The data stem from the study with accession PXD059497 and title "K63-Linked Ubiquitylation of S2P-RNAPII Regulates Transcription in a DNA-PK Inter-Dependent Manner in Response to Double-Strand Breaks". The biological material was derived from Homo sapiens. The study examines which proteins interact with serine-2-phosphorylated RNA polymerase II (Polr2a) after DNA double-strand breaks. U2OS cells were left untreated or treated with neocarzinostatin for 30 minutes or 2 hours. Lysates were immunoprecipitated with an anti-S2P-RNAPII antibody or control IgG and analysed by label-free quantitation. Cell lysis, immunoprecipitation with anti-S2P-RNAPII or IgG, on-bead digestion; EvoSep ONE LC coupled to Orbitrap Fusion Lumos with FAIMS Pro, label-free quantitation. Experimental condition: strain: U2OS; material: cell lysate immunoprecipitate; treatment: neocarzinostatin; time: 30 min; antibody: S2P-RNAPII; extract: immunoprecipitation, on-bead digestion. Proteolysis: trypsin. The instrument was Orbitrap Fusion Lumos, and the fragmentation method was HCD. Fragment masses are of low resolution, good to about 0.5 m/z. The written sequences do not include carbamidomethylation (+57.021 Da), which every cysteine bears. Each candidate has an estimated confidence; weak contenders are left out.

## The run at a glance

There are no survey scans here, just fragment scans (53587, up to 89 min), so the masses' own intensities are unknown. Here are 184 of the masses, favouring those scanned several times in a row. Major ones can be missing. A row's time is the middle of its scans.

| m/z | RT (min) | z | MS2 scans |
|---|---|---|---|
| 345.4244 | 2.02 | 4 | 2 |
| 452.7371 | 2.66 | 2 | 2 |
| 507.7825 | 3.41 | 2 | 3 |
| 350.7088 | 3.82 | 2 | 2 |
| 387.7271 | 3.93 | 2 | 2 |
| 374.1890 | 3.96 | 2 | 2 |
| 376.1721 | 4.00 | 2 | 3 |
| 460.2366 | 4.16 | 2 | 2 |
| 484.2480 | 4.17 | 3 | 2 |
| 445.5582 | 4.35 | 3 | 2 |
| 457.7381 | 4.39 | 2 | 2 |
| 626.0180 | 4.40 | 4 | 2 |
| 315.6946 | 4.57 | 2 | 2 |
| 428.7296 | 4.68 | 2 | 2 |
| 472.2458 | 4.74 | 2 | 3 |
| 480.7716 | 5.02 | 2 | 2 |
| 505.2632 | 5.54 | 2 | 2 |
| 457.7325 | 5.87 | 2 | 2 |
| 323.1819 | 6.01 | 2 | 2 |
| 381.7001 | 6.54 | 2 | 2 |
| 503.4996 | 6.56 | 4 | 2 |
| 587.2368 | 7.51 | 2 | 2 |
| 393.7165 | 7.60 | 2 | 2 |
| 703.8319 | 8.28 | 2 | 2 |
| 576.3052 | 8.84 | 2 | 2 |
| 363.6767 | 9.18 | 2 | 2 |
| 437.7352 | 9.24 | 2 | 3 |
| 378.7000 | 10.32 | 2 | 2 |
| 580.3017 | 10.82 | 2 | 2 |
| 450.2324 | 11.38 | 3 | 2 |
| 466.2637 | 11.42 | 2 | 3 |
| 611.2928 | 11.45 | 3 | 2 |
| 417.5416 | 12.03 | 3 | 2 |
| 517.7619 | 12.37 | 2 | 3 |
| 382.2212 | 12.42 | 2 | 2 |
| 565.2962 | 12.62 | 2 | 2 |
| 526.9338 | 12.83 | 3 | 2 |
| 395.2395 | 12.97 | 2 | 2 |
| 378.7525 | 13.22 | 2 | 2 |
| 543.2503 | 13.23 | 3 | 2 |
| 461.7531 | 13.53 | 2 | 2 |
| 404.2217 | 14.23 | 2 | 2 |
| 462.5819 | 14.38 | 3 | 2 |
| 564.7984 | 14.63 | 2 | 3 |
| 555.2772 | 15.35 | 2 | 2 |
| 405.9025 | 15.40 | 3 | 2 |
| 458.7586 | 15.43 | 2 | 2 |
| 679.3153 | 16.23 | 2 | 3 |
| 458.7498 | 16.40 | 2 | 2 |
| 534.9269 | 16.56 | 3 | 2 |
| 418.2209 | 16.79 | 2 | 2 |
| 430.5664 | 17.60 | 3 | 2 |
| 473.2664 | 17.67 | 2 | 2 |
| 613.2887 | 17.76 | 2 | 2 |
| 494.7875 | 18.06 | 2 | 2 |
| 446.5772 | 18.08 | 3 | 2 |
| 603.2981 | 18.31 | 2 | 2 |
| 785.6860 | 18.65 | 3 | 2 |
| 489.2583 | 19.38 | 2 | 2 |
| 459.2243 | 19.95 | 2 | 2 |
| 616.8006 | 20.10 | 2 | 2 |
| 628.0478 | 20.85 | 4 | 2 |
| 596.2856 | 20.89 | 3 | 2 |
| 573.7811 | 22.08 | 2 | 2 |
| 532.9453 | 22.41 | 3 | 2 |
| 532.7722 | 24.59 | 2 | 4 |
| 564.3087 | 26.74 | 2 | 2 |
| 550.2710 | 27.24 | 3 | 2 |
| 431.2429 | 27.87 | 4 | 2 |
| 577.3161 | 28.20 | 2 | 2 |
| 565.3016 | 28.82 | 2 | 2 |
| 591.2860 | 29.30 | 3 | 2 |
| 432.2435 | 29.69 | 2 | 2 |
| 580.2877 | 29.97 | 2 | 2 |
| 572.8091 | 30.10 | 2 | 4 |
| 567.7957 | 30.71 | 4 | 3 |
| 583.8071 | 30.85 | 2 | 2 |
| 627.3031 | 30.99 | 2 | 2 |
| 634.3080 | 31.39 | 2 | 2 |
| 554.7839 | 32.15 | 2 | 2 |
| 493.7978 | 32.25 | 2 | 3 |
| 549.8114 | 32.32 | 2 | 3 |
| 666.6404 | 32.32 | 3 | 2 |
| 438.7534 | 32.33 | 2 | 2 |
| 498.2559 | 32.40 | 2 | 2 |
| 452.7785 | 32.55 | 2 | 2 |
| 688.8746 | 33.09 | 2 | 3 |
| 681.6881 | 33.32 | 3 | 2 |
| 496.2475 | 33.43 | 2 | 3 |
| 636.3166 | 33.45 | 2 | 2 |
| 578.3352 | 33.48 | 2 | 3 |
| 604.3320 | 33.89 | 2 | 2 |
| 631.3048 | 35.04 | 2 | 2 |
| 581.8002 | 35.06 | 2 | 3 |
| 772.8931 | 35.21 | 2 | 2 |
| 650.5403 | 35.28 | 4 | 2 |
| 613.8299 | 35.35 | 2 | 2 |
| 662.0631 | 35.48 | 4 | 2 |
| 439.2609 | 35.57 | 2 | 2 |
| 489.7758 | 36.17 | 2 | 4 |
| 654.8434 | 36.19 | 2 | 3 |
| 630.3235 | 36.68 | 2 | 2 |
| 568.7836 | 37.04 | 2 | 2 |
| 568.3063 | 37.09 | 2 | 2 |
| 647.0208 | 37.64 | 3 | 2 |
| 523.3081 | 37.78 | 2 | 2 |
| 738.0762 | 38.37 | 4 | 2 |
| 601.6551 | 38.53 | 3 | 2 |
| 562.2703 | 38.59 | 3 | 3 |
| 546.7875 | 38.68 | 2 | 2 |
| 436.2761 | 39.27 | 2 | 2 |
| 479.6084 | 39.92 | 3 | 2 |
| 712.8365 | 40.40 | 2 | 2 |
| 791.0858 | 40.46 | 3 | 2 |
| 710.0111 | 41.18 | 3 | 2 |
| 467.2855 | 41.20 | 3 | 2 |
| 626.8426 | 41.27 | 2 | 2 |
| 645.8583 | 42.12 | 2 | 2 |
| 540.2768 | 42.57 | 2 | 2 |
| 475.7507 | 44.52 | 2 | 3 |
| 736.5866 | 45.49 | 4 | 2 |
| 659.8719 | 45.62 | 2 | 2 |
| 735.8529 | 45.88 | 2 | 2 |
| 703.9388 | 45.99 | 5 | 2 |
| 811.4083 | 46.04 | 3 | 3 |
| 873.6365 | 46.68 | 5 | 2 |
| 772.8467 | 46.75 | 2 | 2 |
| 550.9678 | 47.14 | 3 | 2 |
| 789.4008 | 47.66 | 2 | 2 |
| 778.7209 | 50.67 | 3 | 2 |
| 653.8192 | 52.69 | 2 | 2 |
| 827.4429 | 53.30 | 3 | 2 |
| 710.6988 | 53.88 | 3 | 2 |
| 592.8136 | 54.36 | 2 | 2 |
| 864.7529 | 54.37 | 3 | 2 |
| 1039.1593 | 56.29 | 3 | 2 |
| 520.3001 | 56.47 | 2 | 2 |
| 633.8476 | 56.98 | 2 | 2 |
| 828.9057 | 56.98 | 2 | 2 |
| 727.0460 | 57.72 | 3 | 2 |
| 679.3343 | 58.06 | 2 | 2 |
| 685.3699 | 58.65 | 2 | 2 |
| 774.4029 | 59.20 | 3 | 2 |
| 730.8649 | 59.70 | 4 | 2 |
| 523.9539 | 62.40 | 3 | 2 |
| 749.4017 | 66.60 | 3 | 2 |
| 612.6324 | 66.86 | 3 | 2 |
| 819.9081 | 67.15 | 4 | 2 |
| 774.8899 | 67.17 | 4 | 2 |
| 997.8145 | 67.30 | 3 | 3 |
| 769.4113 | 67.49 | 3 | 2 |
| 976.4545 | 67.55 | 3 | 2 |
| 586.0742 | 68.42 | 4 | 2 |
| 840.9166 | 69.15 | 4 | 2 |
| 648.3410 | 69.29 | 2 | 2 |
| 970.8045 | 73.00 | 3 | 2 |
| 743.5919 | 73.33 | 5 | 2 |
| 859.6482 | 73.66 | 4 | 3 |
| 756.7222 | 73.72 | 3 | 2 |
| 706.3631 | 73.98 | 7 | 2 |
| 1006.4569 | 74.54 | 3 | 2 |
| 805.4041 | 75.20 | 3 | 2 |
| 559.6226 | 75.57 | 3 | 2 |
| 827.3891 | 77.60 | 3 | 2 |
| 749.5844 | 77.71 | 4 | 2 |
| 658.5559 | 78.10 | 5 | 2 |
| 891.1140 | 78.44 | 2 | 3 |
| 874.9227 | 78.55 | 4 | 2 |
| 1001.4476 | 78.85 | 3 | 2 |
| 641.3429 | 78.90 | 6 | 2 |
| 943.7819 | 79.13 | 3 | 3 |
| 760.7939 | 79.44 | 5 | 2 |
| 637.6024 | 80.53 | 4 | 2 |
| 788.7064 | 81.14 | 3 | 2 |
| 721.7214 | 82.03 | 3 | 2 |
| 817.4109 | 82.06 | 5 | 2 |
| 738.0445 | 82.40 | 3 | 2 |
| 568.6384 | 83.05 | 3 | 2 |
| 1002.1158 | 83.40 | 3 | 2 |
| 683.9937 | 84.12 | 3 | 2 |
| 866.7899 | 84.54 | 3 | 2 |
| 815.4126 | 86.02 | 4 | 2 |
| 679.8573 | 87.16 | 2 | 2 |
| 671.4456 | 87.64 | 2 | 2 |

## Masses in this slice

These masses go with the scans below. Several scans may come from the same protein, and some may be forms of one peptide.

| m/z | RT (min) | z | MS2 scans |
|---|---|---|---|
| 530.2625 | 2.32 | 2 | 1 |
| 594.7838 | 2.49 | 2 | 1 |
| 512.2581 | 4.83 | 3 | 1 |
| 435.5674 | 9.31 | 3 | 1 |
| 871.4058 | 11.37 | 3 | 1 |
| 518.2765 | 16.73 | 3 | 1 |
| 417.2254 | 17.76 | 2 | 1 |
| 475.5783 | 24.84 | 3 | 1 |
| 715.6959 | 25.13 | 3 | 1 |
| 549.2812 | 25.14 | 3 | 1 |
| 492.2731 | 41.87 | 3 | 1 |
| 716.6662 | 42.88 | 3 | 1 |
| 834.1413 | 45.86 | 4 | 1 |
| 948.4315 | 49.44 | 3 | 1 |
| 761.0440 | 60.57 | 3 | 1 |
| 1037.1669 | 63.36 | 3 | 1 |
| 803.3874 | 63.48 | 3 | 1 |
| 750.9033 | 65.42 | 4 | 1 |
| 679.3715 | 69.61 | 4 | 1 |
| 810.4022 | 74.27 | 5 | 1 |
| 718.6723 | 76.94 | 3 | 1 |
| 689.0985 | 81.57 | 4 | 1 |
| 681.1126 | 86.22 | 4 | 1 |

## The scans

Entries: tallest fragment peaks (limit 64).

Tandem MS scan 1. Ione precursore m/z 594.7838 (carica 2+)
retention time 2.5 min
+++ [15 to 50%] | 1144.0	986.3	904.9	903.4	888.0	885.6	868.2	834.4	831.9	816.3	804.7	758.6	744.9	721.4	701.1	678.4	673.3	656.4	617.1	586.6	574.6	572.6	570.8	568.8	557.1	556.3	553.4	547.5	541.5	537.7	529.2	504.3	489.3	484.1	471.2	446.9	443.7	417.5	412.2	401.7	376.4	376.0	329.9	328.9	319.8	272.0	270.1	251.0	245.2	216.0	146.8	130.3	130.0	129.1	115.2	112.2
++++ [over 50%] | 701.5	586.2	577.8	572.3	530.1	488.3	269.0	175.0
Assignment: ERSQAEPSER
Estimated confidence: near certain
From: U4/U6.U5 tri-snRNP-associated protein 1 (SART1, O43290)
Matched peaks:
| m/z | ion |
|---|---|
| 175.0 | y1 |
| 484.1 | b4-NH3 |
| 488.3 | y4 |
| 489.3 | y4 iso1 |
| 572.3 | b5 |
| 586.2 | p-H2O^2 |
| 617.1 | y5 |
| 701.5 | b6 |
| 816.3 | y7 |
| 885.6 | b8 |
| 903.4 | y8 |

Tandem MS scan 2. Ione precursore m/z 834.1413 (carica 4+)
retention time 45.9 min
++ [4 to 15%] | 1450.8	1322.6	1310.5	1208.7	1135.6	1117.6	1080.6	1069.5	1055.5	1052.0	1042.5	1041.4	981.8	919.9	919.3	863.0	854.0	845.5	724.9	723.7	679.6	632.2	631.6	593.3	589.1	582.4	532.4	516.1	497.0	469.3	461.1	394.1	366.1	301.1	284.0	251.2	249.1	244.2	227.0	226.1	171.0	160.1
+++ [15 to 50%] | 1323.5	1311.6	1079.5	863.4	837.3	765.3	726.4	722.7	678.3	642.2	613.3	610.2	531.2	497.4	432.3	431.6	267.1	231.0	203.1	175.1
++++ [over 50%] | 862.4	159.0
Assignment: MVEHILNTEENWNSWKNEGCPSFVKER
Estimated confidence: near certain
From: THO complex subunit 1 (THOC1, Q96FV9)
Matched peaks:
| m/z | ion |
|---|---|
| 159.0 | immonium W |
| 175.1 | y1 |
| 203.1 | a2 |
| 231.0 | b2 |
| 249.1 | b4^2 |
| 432.3 | y3 |
| 497.0 | b4 |
| 531.2 | y4 |
| 532.4 | y4 iso1 |
| 610.2 | b5 |
| 678.3 | y5 |
| 765.3 | y6 |
| 837.3 | b7 |
| 862.4 | y7 |
| 919.3 | y15^2 |
| 1069.5 | y17^2 |
| 1079.5 | y9 |
| 1080.6 | y9 iso1 |
| 1310.5 | b11 |
| 1322.6 | y11 |

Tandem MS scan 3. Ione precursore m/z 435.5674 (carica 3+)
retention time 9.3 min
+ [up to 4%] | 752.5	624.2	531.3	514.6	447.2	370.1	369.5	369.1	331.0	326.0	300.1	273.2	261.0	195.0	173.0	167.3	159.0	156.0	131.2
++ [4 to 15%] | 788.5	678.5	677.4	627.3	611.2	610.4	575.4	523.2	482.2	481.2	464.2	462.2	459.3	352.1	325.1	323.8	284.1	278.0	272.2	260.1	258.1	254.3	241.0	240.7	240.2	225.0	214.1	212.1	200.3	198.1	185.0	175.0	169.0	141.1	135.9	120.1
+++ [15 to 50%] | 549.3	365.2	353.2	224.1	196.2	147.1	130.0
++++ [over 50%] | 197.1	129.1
Assignment: QIEQEKLASMK
Estimated confidence: very likely
From: Serine/arginine repetitive matrix protein 1 (SRRM1, Q8IYB3)
Matched peaks:
| m/z | ion |
|---|---|
| 129.1 | y1-H2O |
| 147.1 | y1 |
| 214.1 | a2 |
| 224.1 | b2-H2O |
| 260.1 | y2-H2O |
| 278.0 | y2 |
| 353.2 | b3-H2O |
| 365.2 | y3 |
| 481.2 | b4-H2O |
| 549.3 | y5 |
| 611.2 | b5-NH3 |
| 677.4 | y6 |
| 678.5 | y6 iso1 |

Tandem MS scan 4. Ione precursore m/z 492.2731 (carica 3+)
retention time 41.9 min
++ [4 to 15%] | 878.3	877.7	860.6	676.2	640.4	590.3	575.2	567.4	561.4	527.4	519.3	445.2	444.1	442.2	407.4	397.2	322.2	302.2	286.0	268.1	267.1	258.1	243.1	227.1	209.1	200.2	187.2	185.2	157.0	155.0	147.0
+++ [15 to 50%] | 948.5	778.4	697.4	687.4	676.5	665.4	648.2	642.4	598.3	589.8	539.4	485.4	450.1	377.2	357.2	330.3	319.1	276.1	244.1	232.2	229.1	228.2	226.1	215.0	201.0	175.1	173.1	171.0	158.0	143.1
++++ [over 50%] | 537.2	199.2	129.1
Assignment: LGLDKAVLQSMSGR
Estimated confidence: near certain
From: Chromodomain-helicase-DNA-binding protein 8 (CHD8, Q9HCK8) (or a close relative)
Matched peaks:
| m/z | ion |
|---|---|
| 143.1 | a2 |
| 171.0 | b2 |
| 175.1 | y1 |
| 232.2 | y2 |
| 319.1 | y3 |
| 450.1 | y4 |
| 527.4 | b5 |
| 537.2 | y5 |
| 598.3 | b6 |
| 648.2 | y6-NH3 |
| 665.4 | y6 |
| 697.4 | b7 |
| 778.4 | y7 |
| 948.5 | y9 |

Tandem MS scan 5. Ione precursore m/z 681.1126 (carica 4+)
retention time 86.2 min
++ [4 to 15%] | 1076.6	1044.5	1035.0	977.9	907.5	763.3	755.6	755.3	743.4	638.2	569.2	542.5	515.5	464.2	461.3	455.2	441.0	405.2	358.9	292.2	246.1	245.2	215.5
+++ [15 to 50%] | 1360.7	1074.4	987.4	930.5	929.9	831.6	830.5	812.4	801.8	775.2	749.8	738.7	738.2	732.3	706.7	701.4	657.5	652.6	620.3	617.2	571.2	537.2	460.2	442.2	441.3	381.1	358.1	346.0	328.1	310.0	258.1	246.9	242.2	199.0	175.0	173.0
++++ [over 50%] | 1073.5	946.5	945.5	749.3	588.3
Assignment: ESEIQYLKQEISSLKDELQTALR
Estimated confidence: near certain
From: Myosin phosphatase Rho-interacting protein (MPRIP, Q6WCQ1)
Matched peaks:
| m/z | ion |
|---|---|
| 175.0 | y1 |
| 199.0 | b2-H2O |
| 328.1 | b3-H2O |
| 346.0 | b3 |
| 460.2 | y4 |
| 461.3 | y4 iso1 |
| 537.2 | y9^2 |
| 569.2 | b5-H2O |
| 588.3 | y5 |
| 620.3 | y16^3 |
| 701.4 | y6 |
| 732.3 | b6-H2O |
| 801.8 | y14^2 |
| 812.4 | y7-H2O or b21^3 |
| 830.5 | y7 |
| 831.6 | y7 iso1 |
| 930.5 | y16^2 |
| 945.5 | y8 |
| 1073.5 | y9 |
| 1074.4 | y9 iso1 |
| 1360.7 | y12 |

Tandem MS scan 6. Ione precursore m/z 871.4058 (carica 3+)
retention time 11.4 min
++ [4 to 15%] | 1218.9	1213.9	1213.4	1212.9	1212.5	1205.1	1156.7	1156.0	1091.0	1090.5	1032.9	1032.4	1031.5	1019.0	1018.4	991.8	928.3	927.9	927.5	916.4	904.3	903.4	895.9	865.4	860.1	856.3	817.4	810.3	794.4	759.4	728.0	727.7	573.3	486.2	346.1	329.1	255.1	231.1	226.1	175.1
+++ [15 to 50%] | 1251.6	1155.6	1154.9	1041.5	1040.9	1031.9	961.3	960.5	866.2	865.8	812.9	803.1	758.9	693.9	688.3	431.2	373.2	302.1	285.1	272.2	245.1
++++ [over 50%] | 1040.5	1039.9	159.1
Assignment: WDETPKTERDTPGHGSGWAETPR selected as M+2
Estimated confidence: near certain
From: Splicing factor 3B subunit 1 (SF3B1, O75533)
Matched peaks:
| m/z | ion |
|---|---|
| 159.1 | immonium W |
| 175.1 | y1 |
| 272.2 | y2 |
| 302.1 | b2 |
| 373.2 | y3 |
| 431.2 | b3 |
| 573.3 | y5 |
| 727.7 | y20^3 |
| 759.4 | y6 |
| 903.4 | y8 |
| 927.5 | y17^2 |
| 960.5 | y9 |
| 991.8 | y18^2 |
| 1040.5 | y19^2 |
| 1090.5 | y20^2 |
| 1212.9 | y22^2 |
| 1218.9 | b22^2 |
| 1251.6 | y12 |

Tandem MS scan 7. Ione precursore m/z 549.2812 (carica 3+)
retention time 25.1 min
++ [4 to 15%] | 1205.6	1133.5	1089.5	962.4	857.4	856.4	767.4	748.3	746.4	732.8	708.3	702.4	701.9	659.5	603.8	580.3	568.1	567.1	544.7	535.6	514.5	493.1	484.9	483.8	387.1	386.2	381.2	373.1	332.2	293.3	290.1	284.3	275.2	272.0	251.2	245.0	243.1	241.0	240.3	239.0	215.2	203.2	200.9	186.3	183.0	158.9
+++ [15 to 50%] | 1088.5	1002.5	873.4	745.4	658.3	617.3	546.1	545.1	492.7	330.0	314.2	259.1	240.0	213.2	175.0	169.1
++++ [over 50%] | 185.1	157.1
Assignment: no reliable match

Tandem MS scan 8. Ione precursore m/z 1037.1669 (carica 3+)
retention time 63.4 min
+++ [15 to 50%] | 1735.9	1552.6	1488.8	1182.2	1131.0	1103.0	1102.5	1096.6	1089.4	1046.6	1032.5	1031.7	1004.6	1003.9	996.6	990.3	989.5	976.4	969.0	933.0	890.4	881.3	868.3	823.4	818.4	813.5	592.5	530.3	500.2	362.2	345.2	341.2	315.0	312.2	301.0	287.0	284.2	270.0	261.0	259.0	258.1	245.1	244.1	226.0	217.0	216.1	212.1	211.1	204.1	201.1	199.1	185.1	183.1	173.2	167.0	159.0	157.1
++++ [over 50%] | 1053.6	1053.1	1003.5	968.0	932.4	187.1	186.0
Assignment: GGSCGLPLM(ox)NSFNLKDMAPGLGSETRLDR
Estimated confidence: toss-up
From: GATOR2 complex protein WDR24 (WDR24, Q96S15), if the peptide is right
Matched peaks:
| m/z | ion |
|---|---|
| 157.1 | y1-H2O |
| 362.2 | b4 |
| 823.4 | y15^2 |
| 1003.5 | b10 |
| 1003.9 | b19^2 |
| 1032.5 | b20^2 |
| 1046.6 | y9 |
| 1089.4 | b21^2 |

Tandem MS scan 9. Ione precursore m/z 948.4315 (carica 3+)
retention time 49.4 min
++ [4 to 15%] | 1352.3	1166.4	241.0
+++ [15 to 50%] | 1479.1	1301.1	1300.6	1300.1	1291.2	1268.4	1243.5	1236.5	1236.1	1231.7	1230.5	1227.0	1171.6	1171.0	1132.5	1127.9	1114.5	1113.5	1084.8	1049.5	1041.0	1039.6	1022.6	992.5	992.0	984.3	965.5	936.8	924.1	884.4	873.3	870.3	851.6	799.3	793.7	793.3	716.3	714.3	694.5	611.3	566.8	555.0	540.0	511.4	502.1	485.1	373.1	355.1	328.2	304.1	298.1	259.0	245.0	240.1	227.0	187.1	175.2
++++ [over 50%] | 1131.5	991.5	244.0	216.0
Assignment: GWEEDEDPERKGAIVFNATSEFCR selected as M+1
Estimated confidence: near certain
From: U4/U6.U5 tri-snRNP-associated protein 1 (SART1, O43290)
Matched peaks:
| m/z | ion |
|---|---|
| 175.2 | y1 |
| 216.0 | a2 |
| 244.0 | b2 |
| 355.1 | b3-H2O |
| 373.1 | b3 |
| 502.1 | b4 |
| 611.3 | y4 |
| 799.3 | y6 |
| 870.3 | y7 |
| 984.3 | y8 |
| 991.5 | y17^2 |
| 1022.6 | b18^2 |
| 1049.5 | y18^2 |
| 1113.5 | y19^2 or y9-H2O |
| 1114.5 | y9-NH3 |
| 1131.5 | y9 |
| 1132.5 | y9 iso1 |
| 1171.0 | y20^2 |
| 1230.5 | y10 |
| 1231.7 | y10 iso1 |
| 1243.5 | b10 |
| 1291.2 | y22-H2O^2 |
| 1300.1 | y22^2 |

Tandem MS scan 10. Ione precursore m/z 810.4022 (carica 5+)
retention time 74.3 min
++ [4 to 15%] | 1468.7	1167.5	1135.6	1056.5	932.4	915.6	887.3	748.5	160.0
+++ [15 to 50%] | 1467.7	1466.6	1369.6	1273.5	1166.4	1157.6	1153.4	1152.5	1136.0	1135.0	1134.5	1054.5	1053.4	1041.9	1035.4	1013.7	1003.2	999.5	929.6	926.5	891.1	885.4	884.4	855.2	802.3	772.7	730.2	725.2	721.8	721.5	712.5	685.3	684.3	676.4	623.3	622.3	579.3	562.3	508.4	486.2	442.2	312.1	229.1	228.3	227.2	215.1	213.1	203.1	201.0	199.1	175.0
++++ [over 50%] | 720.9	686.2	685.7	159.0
Assignment: ESHLLNDEDLTQAKPIYGGWLLLAPDGTDFDNPVHR selected as M+1
Estimated confidence: toss-up
Also possible: ESHLLNDEDLTQ(deam)AKPIYGGWLLLAPDGTDFDNPVHR [long shot]; ESHLLN(deam)DEDLTQAKPIYGGWLLLAPDGTDFDNPVHR [long shot]
From: Myosin phosphatase Rho-interacting protein (MPRIP, Q6WCQ1), if the peptide is right
Matched peaks, assuming the first:
| m/z | ion |
|---|---|
| 159.0 | immonium W |
| 175.0 | y1 |
| 199.1 | b2-H2O |
| 312.1 | y2 |
| 508.4 | y4 |
| 562.3 | b5-H2O |
| 579.3 | y10^2 |
| 622.3 | y5 |
| 685.7 | y12^2 |
| 720.9 | y13^2 |
| 884.4 | y7 |
| 999.5 | y8 |
| 1035.4 | b9-H2O |
| 1041.9 | b19^2 |
| 1053.4 | b9 |
| 1134.5 | b20^2 |
| 1157.6 | y10 |
| 1166.4 | b10 |
| 1369.6 | y12 |
| 1466.6 | b13 |

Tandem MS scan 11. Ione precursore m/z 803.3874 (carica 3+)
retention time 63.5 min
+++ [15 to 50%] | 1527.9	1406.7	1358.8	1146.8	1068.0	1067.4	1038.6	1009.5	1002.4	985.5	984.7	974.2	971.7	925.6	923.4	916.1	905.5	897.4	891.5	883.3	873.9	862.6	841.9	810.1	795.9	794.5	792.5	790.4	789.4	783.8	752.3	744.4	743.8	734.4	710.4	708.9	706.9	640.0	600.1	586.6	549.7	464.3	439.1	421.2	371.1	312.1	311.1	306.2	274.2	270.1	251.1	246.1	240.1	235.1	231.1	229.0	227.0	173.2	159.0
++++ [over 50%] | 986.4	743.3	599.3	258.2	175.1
Assignment: KFWSLQDYFRNPVQCYEK
Estimated confidence: near certain
From: THO complex subunit 1 (THOC1, Q96FV9)
Matched peaks:
| m/z | ion |
|---|---|
| 159.0 | immonium W |
| 258.2 | b2-H2O or y2-H2O |
| 439.1 | y3 |
| 599.3 | y4 |
| 734.4 | b11-H2O^2 |
| 743.3 | b11^2 |
| 752.3 | y11^2 |
| 810.1 | y12^2 |
| 841.9 | b13^2 |
| 873.9 | y13^2 |
| 905.5 | b7 or b14^2 |
| 923.4 | y7 |
| 974.2 | y15^2 |
| 985.5 | b15^2 |
| 1067.4 | y16^2 or b16^2 |

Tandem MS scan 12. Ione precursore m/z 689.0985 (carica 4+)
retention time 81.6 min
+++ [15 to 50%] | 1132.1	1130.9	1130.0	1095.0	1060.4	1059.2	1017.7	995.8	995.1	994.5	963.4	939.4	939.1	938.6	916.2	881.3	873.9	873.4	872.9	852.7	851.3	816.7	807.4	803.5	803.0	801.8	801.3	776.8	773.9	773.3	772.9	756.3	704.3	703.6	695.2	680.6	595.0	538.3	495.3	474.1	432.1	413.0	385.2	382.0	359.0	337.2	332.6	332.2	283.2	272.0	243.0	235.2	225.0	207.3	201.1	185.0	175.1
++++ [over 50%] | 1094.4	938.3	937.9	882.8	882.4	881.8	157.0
Assignment: ALFYAAEILCGLEDLHRENTVYR
Estimated confidence: near certain
From: G protein-coupled receptor kinase 5 (GRK5, P34947)
Matched peaks:
| m/z | ion |
|---|---|
| 157.0 | a2 or y1-H2O |
| 175.1 | y1 |
| 185.0 | b2 |
| 332.2 | b3 |
| 495.3 | b4 |
| 538.3 | y4 |
| 772.9 | y12^2 |
| 801.3 | y13^2 |
| 881.8 | y14^2 |
| 937.9 | y15^2 |
| 994.5 | y16^2 |
| 1059.2 | y17^2 |
| 1094.4 | y18^2 |
| 1130.0 | y19^2 |

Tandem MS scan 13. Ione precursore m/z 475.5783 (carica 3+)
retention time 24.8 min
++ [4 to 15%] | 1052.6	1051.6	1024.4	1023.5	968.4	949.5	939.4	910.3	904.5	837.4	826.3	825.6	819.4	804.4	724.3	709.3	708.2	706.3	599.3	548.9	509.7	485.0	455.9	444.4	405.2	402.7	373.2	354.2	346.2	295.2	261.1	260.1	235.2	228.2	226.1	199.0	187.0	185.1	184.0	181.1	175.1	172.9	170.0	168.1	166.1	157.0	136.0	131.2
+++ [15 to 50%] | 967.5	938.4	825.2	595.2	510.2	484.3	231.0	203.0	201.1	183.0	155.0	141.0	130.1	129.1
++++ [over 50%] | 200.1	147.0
Assignment: NITEYCRDLIK
Estimated confidence: near certain
From: ATP-dependent DNA helicase Q1 (RECQL, P46063)
Matched peaks:
| m/z | ion |
|---|---|
| 129.1 | y1-H2O |
| 136.0 | immonium Y |
| 147.0 | y1 |
| 200.1 | a2 |
| 228.2 | b2 |
| 260.1 | y2 |
| 373.2 | y3 |
| 402.7 | y6^2 |
| 484.3 | y7^2 |
| 548.9 | y8^2 |
| 599.3 | y9^2 |
| 804.4 | y6 |
| 949.5 | y7-H2O |
| 967.5 | y7 |
| 968.4 | y7 iso1 |

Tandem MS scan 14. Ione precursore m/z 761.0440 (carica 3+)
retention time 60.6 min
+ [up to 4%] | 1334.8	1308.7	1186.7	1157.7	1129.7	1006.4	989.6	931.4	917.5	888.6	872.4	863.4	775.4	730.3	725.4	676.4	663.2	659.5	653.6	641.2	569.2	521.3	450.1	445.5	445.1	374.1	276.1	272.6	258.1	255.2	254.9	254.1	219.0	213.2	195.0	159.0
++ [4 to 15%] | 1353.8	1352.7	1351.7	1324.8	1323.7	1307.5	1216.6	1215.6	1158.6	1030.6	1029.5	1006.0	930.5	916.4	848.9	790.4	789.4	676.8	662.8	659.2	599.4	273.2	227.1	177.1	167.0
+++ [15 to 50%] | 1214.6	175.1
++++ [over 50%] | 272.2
Assignment: RAELEMWLQGHPEFAVDPR
Estimated confidence: near certain
From: Chromodomain-helicase-DNA-binding protein 8 (CHD8, Q9HCK8)
Matched peaks:
| m/z | ion |
|---|---|
| 175.1 | y1 |
| 272.2 | y2 |
| 599.4 | b5 |
| 676.4 | b11^2 |
| 730.3 | b6 |
| 789.4 | b13^2 |
| 916.4 | b7 |
| 917.5 | b7 iso1 |
| 930.5 | y8 |
| 931.4 | y8 iso1 |
| 1029.5 | b8 |
| 1030.6 | b8 iso1 |
| 1157.7 | b9 |
| 1214.6 | b10 |
| 1215.6 | b10 iso1 |
| 1351.7 | b11 |
| 1352.7 | b11 iso1 |

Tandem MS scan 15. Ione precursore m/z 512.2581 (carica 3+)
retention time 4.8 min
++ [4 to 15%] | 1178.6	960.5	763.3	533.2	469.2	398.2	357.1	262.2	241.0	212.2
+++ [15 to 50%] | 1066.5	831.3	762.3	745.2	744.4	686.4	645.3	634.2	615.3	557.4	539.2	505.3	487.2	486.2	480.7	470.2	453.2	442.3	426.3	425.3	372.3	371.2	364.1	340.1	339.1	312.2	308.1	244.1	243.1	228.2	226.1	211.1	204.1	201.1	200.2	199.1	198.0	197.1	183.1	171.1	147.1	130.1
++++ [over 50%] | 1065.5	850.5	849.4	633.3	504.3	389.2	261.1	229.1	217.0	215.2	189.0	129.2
Assignment: KVELSESEEDKGGK
Estimated confidence: near certain
From: Serine/arginine repetitive matrix protein 1 (SRRM1, Q8IYB3)
Matched peaks:
| m/z | ion |
|---|---|
| 147.1 | y1 |
| 204.1 | y2 |
| 211.1 | b2-NH3 |
| 228.2 | b2 |
| 243.1 | y3-H2O |
| 261.1 | y3 |
| 339.1 | b3-H2O |
| 357.1 | b3 |
| 371.2 | y4-H2O |
| 389.2 | y4 |
| 425.3 | y8^2 |
| 442.3 | a4 |
| 453.2 | b4-NH3 |
| 470.2 | b4 |
| 480.7 | y9-H2O^2 |
| 486.2 | y5-H2O |
| 504.3 | y5 |
| 505.3 | y5 iso1 |
| 533.2 | y10^2 |
| 557.4 | b5 |
| 633.3 | y6 |
| 634.2 | y6 iso1 |
| 645.3 | y12-H2O^2 |
| 686.4 | b6 |
| 744.4 | y7-H2O |
| 762.3 | y7 |
| 763.3 | y7 iso1 |
| 831.3 | y8-H2O |
| 849.4 | y8 |
| 850.5 | y8 iso1 |
| 1065.5 | y10 |
| 1066.5 | y10 iso1 |
| 1178.6 | y11 |

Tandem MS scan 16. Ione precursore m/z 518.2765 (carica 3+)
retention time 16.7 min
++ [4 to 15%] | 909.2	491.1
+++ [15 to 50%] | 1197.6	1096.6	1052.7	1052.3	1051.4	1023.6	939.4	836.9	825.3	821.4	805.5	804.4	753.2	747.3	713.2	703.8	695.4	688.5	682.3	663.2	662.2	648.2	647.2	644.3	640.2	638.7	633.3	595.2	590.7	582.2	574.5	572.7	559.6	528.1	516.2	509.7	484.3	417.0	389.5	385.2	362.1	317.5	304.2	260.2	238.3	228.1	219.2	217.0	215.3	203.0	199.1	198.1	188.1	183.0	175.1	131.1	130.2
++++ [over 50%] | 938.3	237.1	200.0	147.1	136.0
Relative to scan 13, the neutral mass is about 128.09 Da heavier. Recurring here: scan 13's y1, y2, y6 and y7^2.
Assignment: KNITEYCRDLIK
Estimated confidence: near certain
From: ATP-dependent DNA helicase Q1 (RECQL, P46063)
Matched peaks:
| m/z | ion |
|---|---|
| 136.0 | immonium Y |
| 147.1 | y1 |
| 215.3 | a2 |
| 260.2 | y2 |
| 484.3 | y7^2 |
| 590.7 | b9^2 |
| 644.3 | y5 |
| 703.8 | b11^2 or y11-H2O^2 |
| 713.2 | y11^2 |
| 804.4 | y6 |
| 909.2 | b7 |
| 1096.6 | y8 |
| 1197.6 | y9 |

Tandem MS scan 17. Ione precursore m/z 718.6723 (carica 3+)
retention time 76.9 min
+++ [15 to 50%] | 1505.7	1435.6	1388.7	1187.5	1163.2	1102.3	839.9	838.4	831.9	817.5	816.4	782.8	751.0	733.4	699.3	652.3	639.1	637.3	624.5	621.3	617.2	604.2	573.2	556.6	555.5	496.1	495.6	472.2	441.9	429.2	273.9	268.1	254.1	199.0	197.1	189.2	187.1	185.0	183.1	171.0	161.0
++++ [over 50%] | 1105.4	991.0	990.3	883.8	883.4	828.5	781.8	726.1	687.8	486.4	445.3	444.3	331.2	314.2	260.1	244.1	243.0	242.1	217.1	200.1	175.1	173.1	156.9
Assignment: ATSESDGRCWMDALELALK selected as M+1
Estimated confidence: very likely
From: Oxysterol-binding protein-related protein 8 (OSBPL8, Q9BZF1)
Matched peaks:
| m/z | ion |
|---|---|
| 173.1 | b2 |
| 260.1 | b3 or y2 |
| 331.2 | y3 |
| 444.3 | y4 |
| 573.2 | b6-H2O or y5 |
| 839.9 | y14^2 |
| 991.0 | y17^2 |
| 1505.7 | y12 |

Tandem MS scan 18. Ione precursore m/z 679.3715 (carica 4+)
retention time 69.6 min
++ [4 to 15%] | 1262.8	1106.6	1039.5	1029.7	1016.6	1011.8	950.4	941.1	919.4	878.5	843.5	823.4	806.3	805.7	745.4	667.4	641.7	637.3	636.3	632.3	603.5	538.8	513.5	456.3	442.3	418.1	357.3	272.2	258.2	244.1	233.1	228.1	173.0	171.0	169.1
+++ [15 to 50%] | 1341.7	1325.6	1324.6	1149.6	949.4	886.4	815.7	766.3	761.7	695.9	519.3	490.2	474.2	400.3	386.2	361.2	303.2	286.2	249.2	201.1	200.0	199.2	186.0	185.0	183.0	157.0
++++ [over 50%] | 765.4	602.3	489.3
Assignment: GLQTVHINENFAKLAEALYIADRK
Estimated confidence: near certain
From: SNW domain-containing protein 1 (SNW1, Q13573)
Matched peaks:
| m/z | ion |
|---|---|
| 171.0 | b2 |
| 286.2 | y2-NH3 |
| 303.2 | y2 |
| 400.3 | b4 or y3-H2O |
| 418.1 | y3 |
| 489.3 | y4 |
| 490.2 | y4 iso1 |
| 602.3 | y5 |
| 603.5 | y5 iso1 |
| 636.3 | b6 |
| 695.9 | y12^2 |
| 765.4 | y6 |
| 766.3 | y6 iso1 |
| 806.3 | y21^3 |
| 878.5 | y7 |
| 919.4 | b17^2 |
| 949.4 | y8 |
| 950.4 | y8 iso1 |
| 1106.6 | b10 |
| 1149.6 | y10 |
| 1262.8 | y11 |
| 1324.6 | b12 |

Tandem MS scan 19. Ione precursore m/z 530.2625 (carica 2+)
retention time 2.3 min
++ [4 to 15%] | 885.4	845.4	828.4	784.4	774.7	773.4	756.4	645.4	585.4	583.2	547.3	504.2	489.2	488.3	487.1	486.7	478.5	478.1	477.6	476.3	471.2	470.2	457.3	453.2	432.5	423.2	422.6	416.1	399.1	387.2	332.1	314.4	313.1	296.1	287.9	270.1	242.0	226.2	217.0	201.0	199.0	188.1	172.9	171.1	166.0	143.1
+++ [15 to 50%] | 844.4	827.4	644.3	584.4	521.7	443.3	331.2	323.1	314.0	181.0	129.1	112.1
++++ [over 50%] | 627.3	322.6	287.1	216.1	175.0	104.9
Assignment: SQAEPSERR
Estimated confidence: near certain
From: U4/U6.U5 tri-snRNP-associated protein 1 (SART1, O43290)
Matched peaks:
| m/z | ion |
|---|---|
| 175.0 | y1 |
| 188.1 | a2 |
| 199.0 | b2-NH3 |
| 216.1 | b2 |
| 270.1 | b3-NH3 |
| 287.1 | b3 |
| 313.1 | y2-H2O |
| 322.6 | y5^2 |
| 331.2 | y2 |
| 387.2 | y6^2 |
| 399.1 | b4-NH3 |
| 416.1 | b4 |
| 443.3 | y3-NH3 or b8^2 |
| 486.7 | y8^2 |
| 521.7 | p-H2O^2 |
| 547.3 | y4 |
| 583.2 | b6-NH3 |
| 627.3 | y5-NH3 |
| 644.3 | y5 |
| 645.4 | y5 iso1 |
| 756.4 | y6-NH3 |
| 773.4 | y6 |
| 844.4 | y7 |
| 845.4 | y7 iso1 |
| 885.4 | b8 |

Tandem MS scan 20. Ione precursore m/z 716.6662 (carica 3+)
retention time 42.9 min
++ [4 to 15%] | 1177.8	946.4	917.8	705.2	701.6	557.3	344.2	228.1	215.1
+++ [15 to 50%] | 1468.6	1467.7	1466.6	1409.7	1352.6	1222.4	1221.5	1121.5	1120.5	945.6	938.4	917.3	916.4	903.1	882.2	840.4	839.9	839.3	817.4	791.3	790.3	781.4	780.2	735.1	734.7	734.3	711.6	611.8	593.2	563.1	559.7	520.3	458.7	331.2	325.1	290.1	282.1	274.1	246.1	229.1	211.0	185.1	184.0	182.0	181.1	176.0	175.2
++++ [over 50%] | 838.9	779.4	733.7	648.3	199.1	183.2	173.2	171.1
Assignment: TATPTPLGGMTGFHMQTEDR
Estimated confidence: near certain
From: Splicing factor 3B subunit 1 (SF3B1, O75533)
Matched peaks:
| m/z | ion |
|---|---|
| 173.2 | b2 |
| 175.2 | y1 |
| 246.1 | a3 |
| 274.1 | b3 |
| 290.1 | y2 |
| 458.7 | y7^2 |
| 520.3 | y4 |
| 559.7 | y15^3 |
| 593.2 | y16^3 |
| 648.3 | y5 |
| 705.2 | y12^2 |
| 733.7 | y13^2 |
| 779.4 | y6 |
| 780.2 | y6 iso1 |
| 790.3 | y14^2 |
| 838.9 | y15^2 |
| 916.4 | y7 |
| 917.3 | y7 iso1 |
| 938.4 | y17^2 |
| 1120.5 | y9 |
| 1221.5 | y10 |
| 1222.4 | y10 iso1 |
| 1352.6 | y11 |
| 1409.7 | y12 |
| 1466.6 | y13 |
| 1467.7 | y13 iso1 |

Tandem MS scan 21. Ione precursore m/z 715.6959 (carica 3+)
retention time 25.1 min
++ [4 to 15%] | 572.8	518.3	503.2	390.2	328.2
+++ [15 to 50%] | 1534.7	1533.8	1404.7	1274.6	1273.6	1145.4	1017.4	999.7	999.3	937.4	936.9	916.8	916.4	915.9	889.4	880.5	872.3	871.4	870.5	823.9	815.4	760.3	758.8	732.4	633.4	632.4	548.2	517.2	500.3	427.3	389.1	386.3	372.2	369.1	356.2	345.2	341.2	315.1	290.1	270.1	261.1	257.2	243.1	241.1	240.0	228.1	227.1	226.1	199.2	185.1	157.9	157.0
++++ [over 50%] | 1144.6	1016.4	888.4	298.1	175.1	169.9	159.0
Assignment: WKALIEMEKQQQDQVDR
Estimated confidence: near certain
From: Non-POU domain-containing octamer-binding protein (NONO, Q15233)
Matched peaks:
| m/z | ion |
|---|---|
| 157.0 | y1-H2O |
| 159.0 | immonium W |
| 175.1 | y1 |
| 290.1 | y2 |
| 298.1 | b2-NH3 |
| 315.1 | b2 |
| 372.2 | y3-NH3 |
| 386.3 | b3 |
| 389.1 | y3 |
| 517.2 | y4 |
| 518.3 | y4 iso1 |
| 572.8 | y9^2 |
| 632.4 | y5 |
| 760.3 | y6 |
| 823.9 | y13^2 |
| 880.5 | y14^2 |
| 888.4 | y7 |
| 889.4 | y7 iso1 |
| 916.4 | y15^2 |
| 1016.4 | y8 |
| 1017.4 | y8 iso1 |
| 1144.6 | y9 |
| 1145.4 | y9 iso1 |
| 1273.6 | y10 |
| 1274.6 | y10 iso1 |
| 1404.7 | y11 |
| 1533.8 | y12 |
| 1534.7 | y12 iso1 |

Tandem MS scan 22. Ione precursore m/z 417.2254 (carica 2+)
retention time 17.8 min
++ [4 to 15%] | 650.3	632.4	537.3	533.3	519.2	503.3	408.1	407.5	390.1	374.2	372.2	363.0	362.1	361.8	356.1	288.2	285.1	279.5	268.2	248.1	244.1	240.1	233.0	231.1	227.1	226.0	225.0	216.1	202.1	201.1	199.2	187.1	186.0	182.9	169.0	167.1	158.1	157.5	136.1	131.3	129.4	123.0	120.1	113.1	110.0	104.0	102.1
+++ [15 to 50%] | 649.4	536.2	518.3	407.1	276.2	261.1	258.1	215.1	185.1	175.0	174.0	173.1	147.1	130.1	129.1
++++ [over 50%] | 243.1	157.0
Assignment: ALIEMEK
Estimated confidence: very likely
From: Non-POU domain-containing octamer-binding protein (NONO, Q15233)
Matched peaks:
| m/z | ion |
|---|---|
| 104.0 | immonium M |
| 129.1 | y1-H2O |
| 147.1 | y1 |
| 157.0 | a2 |
| 167.1 | b2-H2O |
| 185.1 | b2 |
| 258.1 | y2-H2O |
| 276.2 | y2 |
| 407.1 | y3 |
| 536.2 | y4 |
| 537.3 | y4 iso1 |
| 649.4 | y5 |
| 650.3 | y5 iso1 |

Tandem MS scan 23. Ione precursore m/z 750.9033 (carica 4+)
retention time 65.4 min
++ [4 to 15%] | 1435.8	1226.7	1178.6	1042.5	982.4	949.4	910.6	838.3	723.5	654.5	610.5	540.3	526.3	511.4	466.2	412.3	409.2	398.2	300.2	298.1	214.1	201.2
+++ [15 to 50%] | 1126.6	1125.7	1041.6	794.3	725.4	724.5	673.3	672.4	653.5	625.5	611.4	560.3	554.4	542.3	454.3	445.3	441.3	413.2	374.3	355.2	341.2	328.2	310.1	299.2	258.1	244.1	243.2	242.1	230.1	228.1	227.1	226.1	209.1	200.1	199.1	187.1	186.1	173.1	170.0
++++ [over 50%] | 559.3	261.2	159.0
Assignment: AKQLLVAWQDQEGVHATPENLINALNK
Estimated confidence: near certain
From: THO complex subunit 1 (THOC1, Q96FV9)
Matched peaks:
| m/z | ion |
|---|---|
| 159.0 | immonium W |
| 200.1 | b2 |
| 244.1 | y2-NH3 |
| 261.2 | y2 |
| 310.1 | b3-H2O |
| 328.2 | b3 |
| 374.3 | y3 |
| 441.3 | b4 |
| 445.3 | y4 |
| 542.3 | y5-NH3 |
| 554.4 | b5 |
| 559.3 | y5 |
| 560.3 | y5 iso1 |
| 625.5 | a6 |
| 653.5 | b6 |
| 654.5 | b6 iso1 |
| 672.4 | y6 |
| 673.3 | y6 iso1 |
| 724.5 | b7 |
| 725.4 | b7 iso1 |
| 910.6 | b8 |
| 982.4 | y18^2 |
| 1125.7 | y10 |
| 1126.6 | y10 iso1 |
| 1226.7 | y11 |

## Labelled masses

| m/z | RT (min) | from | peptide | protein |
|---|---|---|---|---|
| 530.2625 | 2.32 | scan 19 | SQAEPSERR | SART1 |
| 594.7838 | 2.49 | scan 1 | ERSQAEPSER | SART1 |
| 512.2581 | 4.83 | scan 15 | KVELSESEEDKGGK | SRRM1 |
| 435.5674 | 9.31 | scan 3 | QIEQEKLASMK | SRRM1 |
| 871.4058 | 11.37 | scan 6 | WDETPKTERDTPGHGSGWAETPR selected as M+2 | SF3B1 |
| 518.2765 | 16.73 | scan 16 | KNITEYCRDLIK | RECQL |
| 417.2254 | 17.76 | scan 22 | ALIEMEK | NONO |
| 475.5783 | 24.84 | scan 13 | NITEYCRDLIK | RECQL |
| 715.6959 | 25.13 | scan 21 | WKALIEMEKQQQDQVDR | NONO |
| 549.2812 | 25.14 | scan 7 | unknown | - |
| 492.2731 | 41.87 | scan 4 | LGLDKAVLQSMSGR | CHD8 (or a close relative) |
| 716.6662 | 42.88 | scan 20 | TATPTPLGGMTGFHMQTEDR | SF3B1 |
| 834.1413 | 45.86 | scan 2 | MVEHILNTEENWNSWKNEGCPSFVKER | THOC1 |
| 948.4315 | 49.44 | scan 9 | GWEEDEDPERKGAIVFNATSEFCR selected as M+1 | SART1 |
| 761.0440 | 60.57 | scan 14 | RAELEMWLQGHPEFAVDPR | CHD8 |
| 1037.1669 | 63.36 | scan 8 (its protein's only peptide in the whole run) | GGSCGLPLM(ox)NSFNLKDMAPGLGSETRLDR (uncertain) | WDR24, if the peptide is right (rests on one peptide) |
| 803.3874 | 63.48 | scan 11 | KFWSLQDYFRNPVQCYEK | THOC1 |
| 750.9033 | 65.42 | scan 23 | AKQLLVAWQDQEGVHATPENLINALNK | THOC1 |
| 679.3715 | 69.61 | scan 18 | GLQTVHINENFAKLAEALYIADRK | SNW1 |
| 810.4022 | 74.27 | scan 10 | ESHLLNDEDLTQAKPIYGGWLLLAPDGTDFDNPVHR selected as M+1 (uncertain) | MPRIP, if the peptide is right |
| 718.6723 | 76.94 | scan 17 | ATSESDGRCWMDALELALK selected as M+1 | OSBPL8 |
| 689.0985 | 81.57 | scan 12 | ALFYAAEILCGLEDLHRENTVYR | GRK5 |
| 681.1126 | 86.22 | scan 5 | ESEIQYLKQEISSLKDELQTALR | MPRIP |

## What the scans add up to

- Scans 1, 9 and 19: 3 peptides of U4/U6.U5 tri-snRNP-associated protein 1 (SART1, O43290). These scans cover residues 82-92 and 538-561 of its 800 residues.
- Scans 2, 11 and 23: 3 peptides of THO complex subunit 1 (THOC1, Q96FV9). These scans cover residues 237-254, 377-403 and 613-639 of its 657 residues.
- Scans 3 and 15: 2 peptides of Serine/arginine repetitive matrix protein 1 (SRRM1, Q8IYB3). These scans cover residues 135-145 and 459-472 of its 904 residues.
- Scans 4 and 14: 2 peptides of Chromodomain-helicase-DNA-binding protein 8 (CHD8, Q9HCK8). These scans cover residues 1275-1288 and 2334-2352 of its 2581 residues. 1 of the peptides could also come from a close relative.
- Scans 6 and 20: 2 peptides of Splicing factor 3B subunit 1 (SF3B1, O75533). These scans cover residues 293-315 and 432-451 of its 1304 residues.
- Scans 13 and 16: 2 peptides of ATP-dependent DNA helicase Q1 (RECQL, P46063). These scans cover residues 487-498 of its 649 residues.
- Scans 21 and 22: 2 peptides of Non-POU domain-containing octamer-binding protein (NONO, Q15233). These scans cover residues 271-287 of its 471 residues.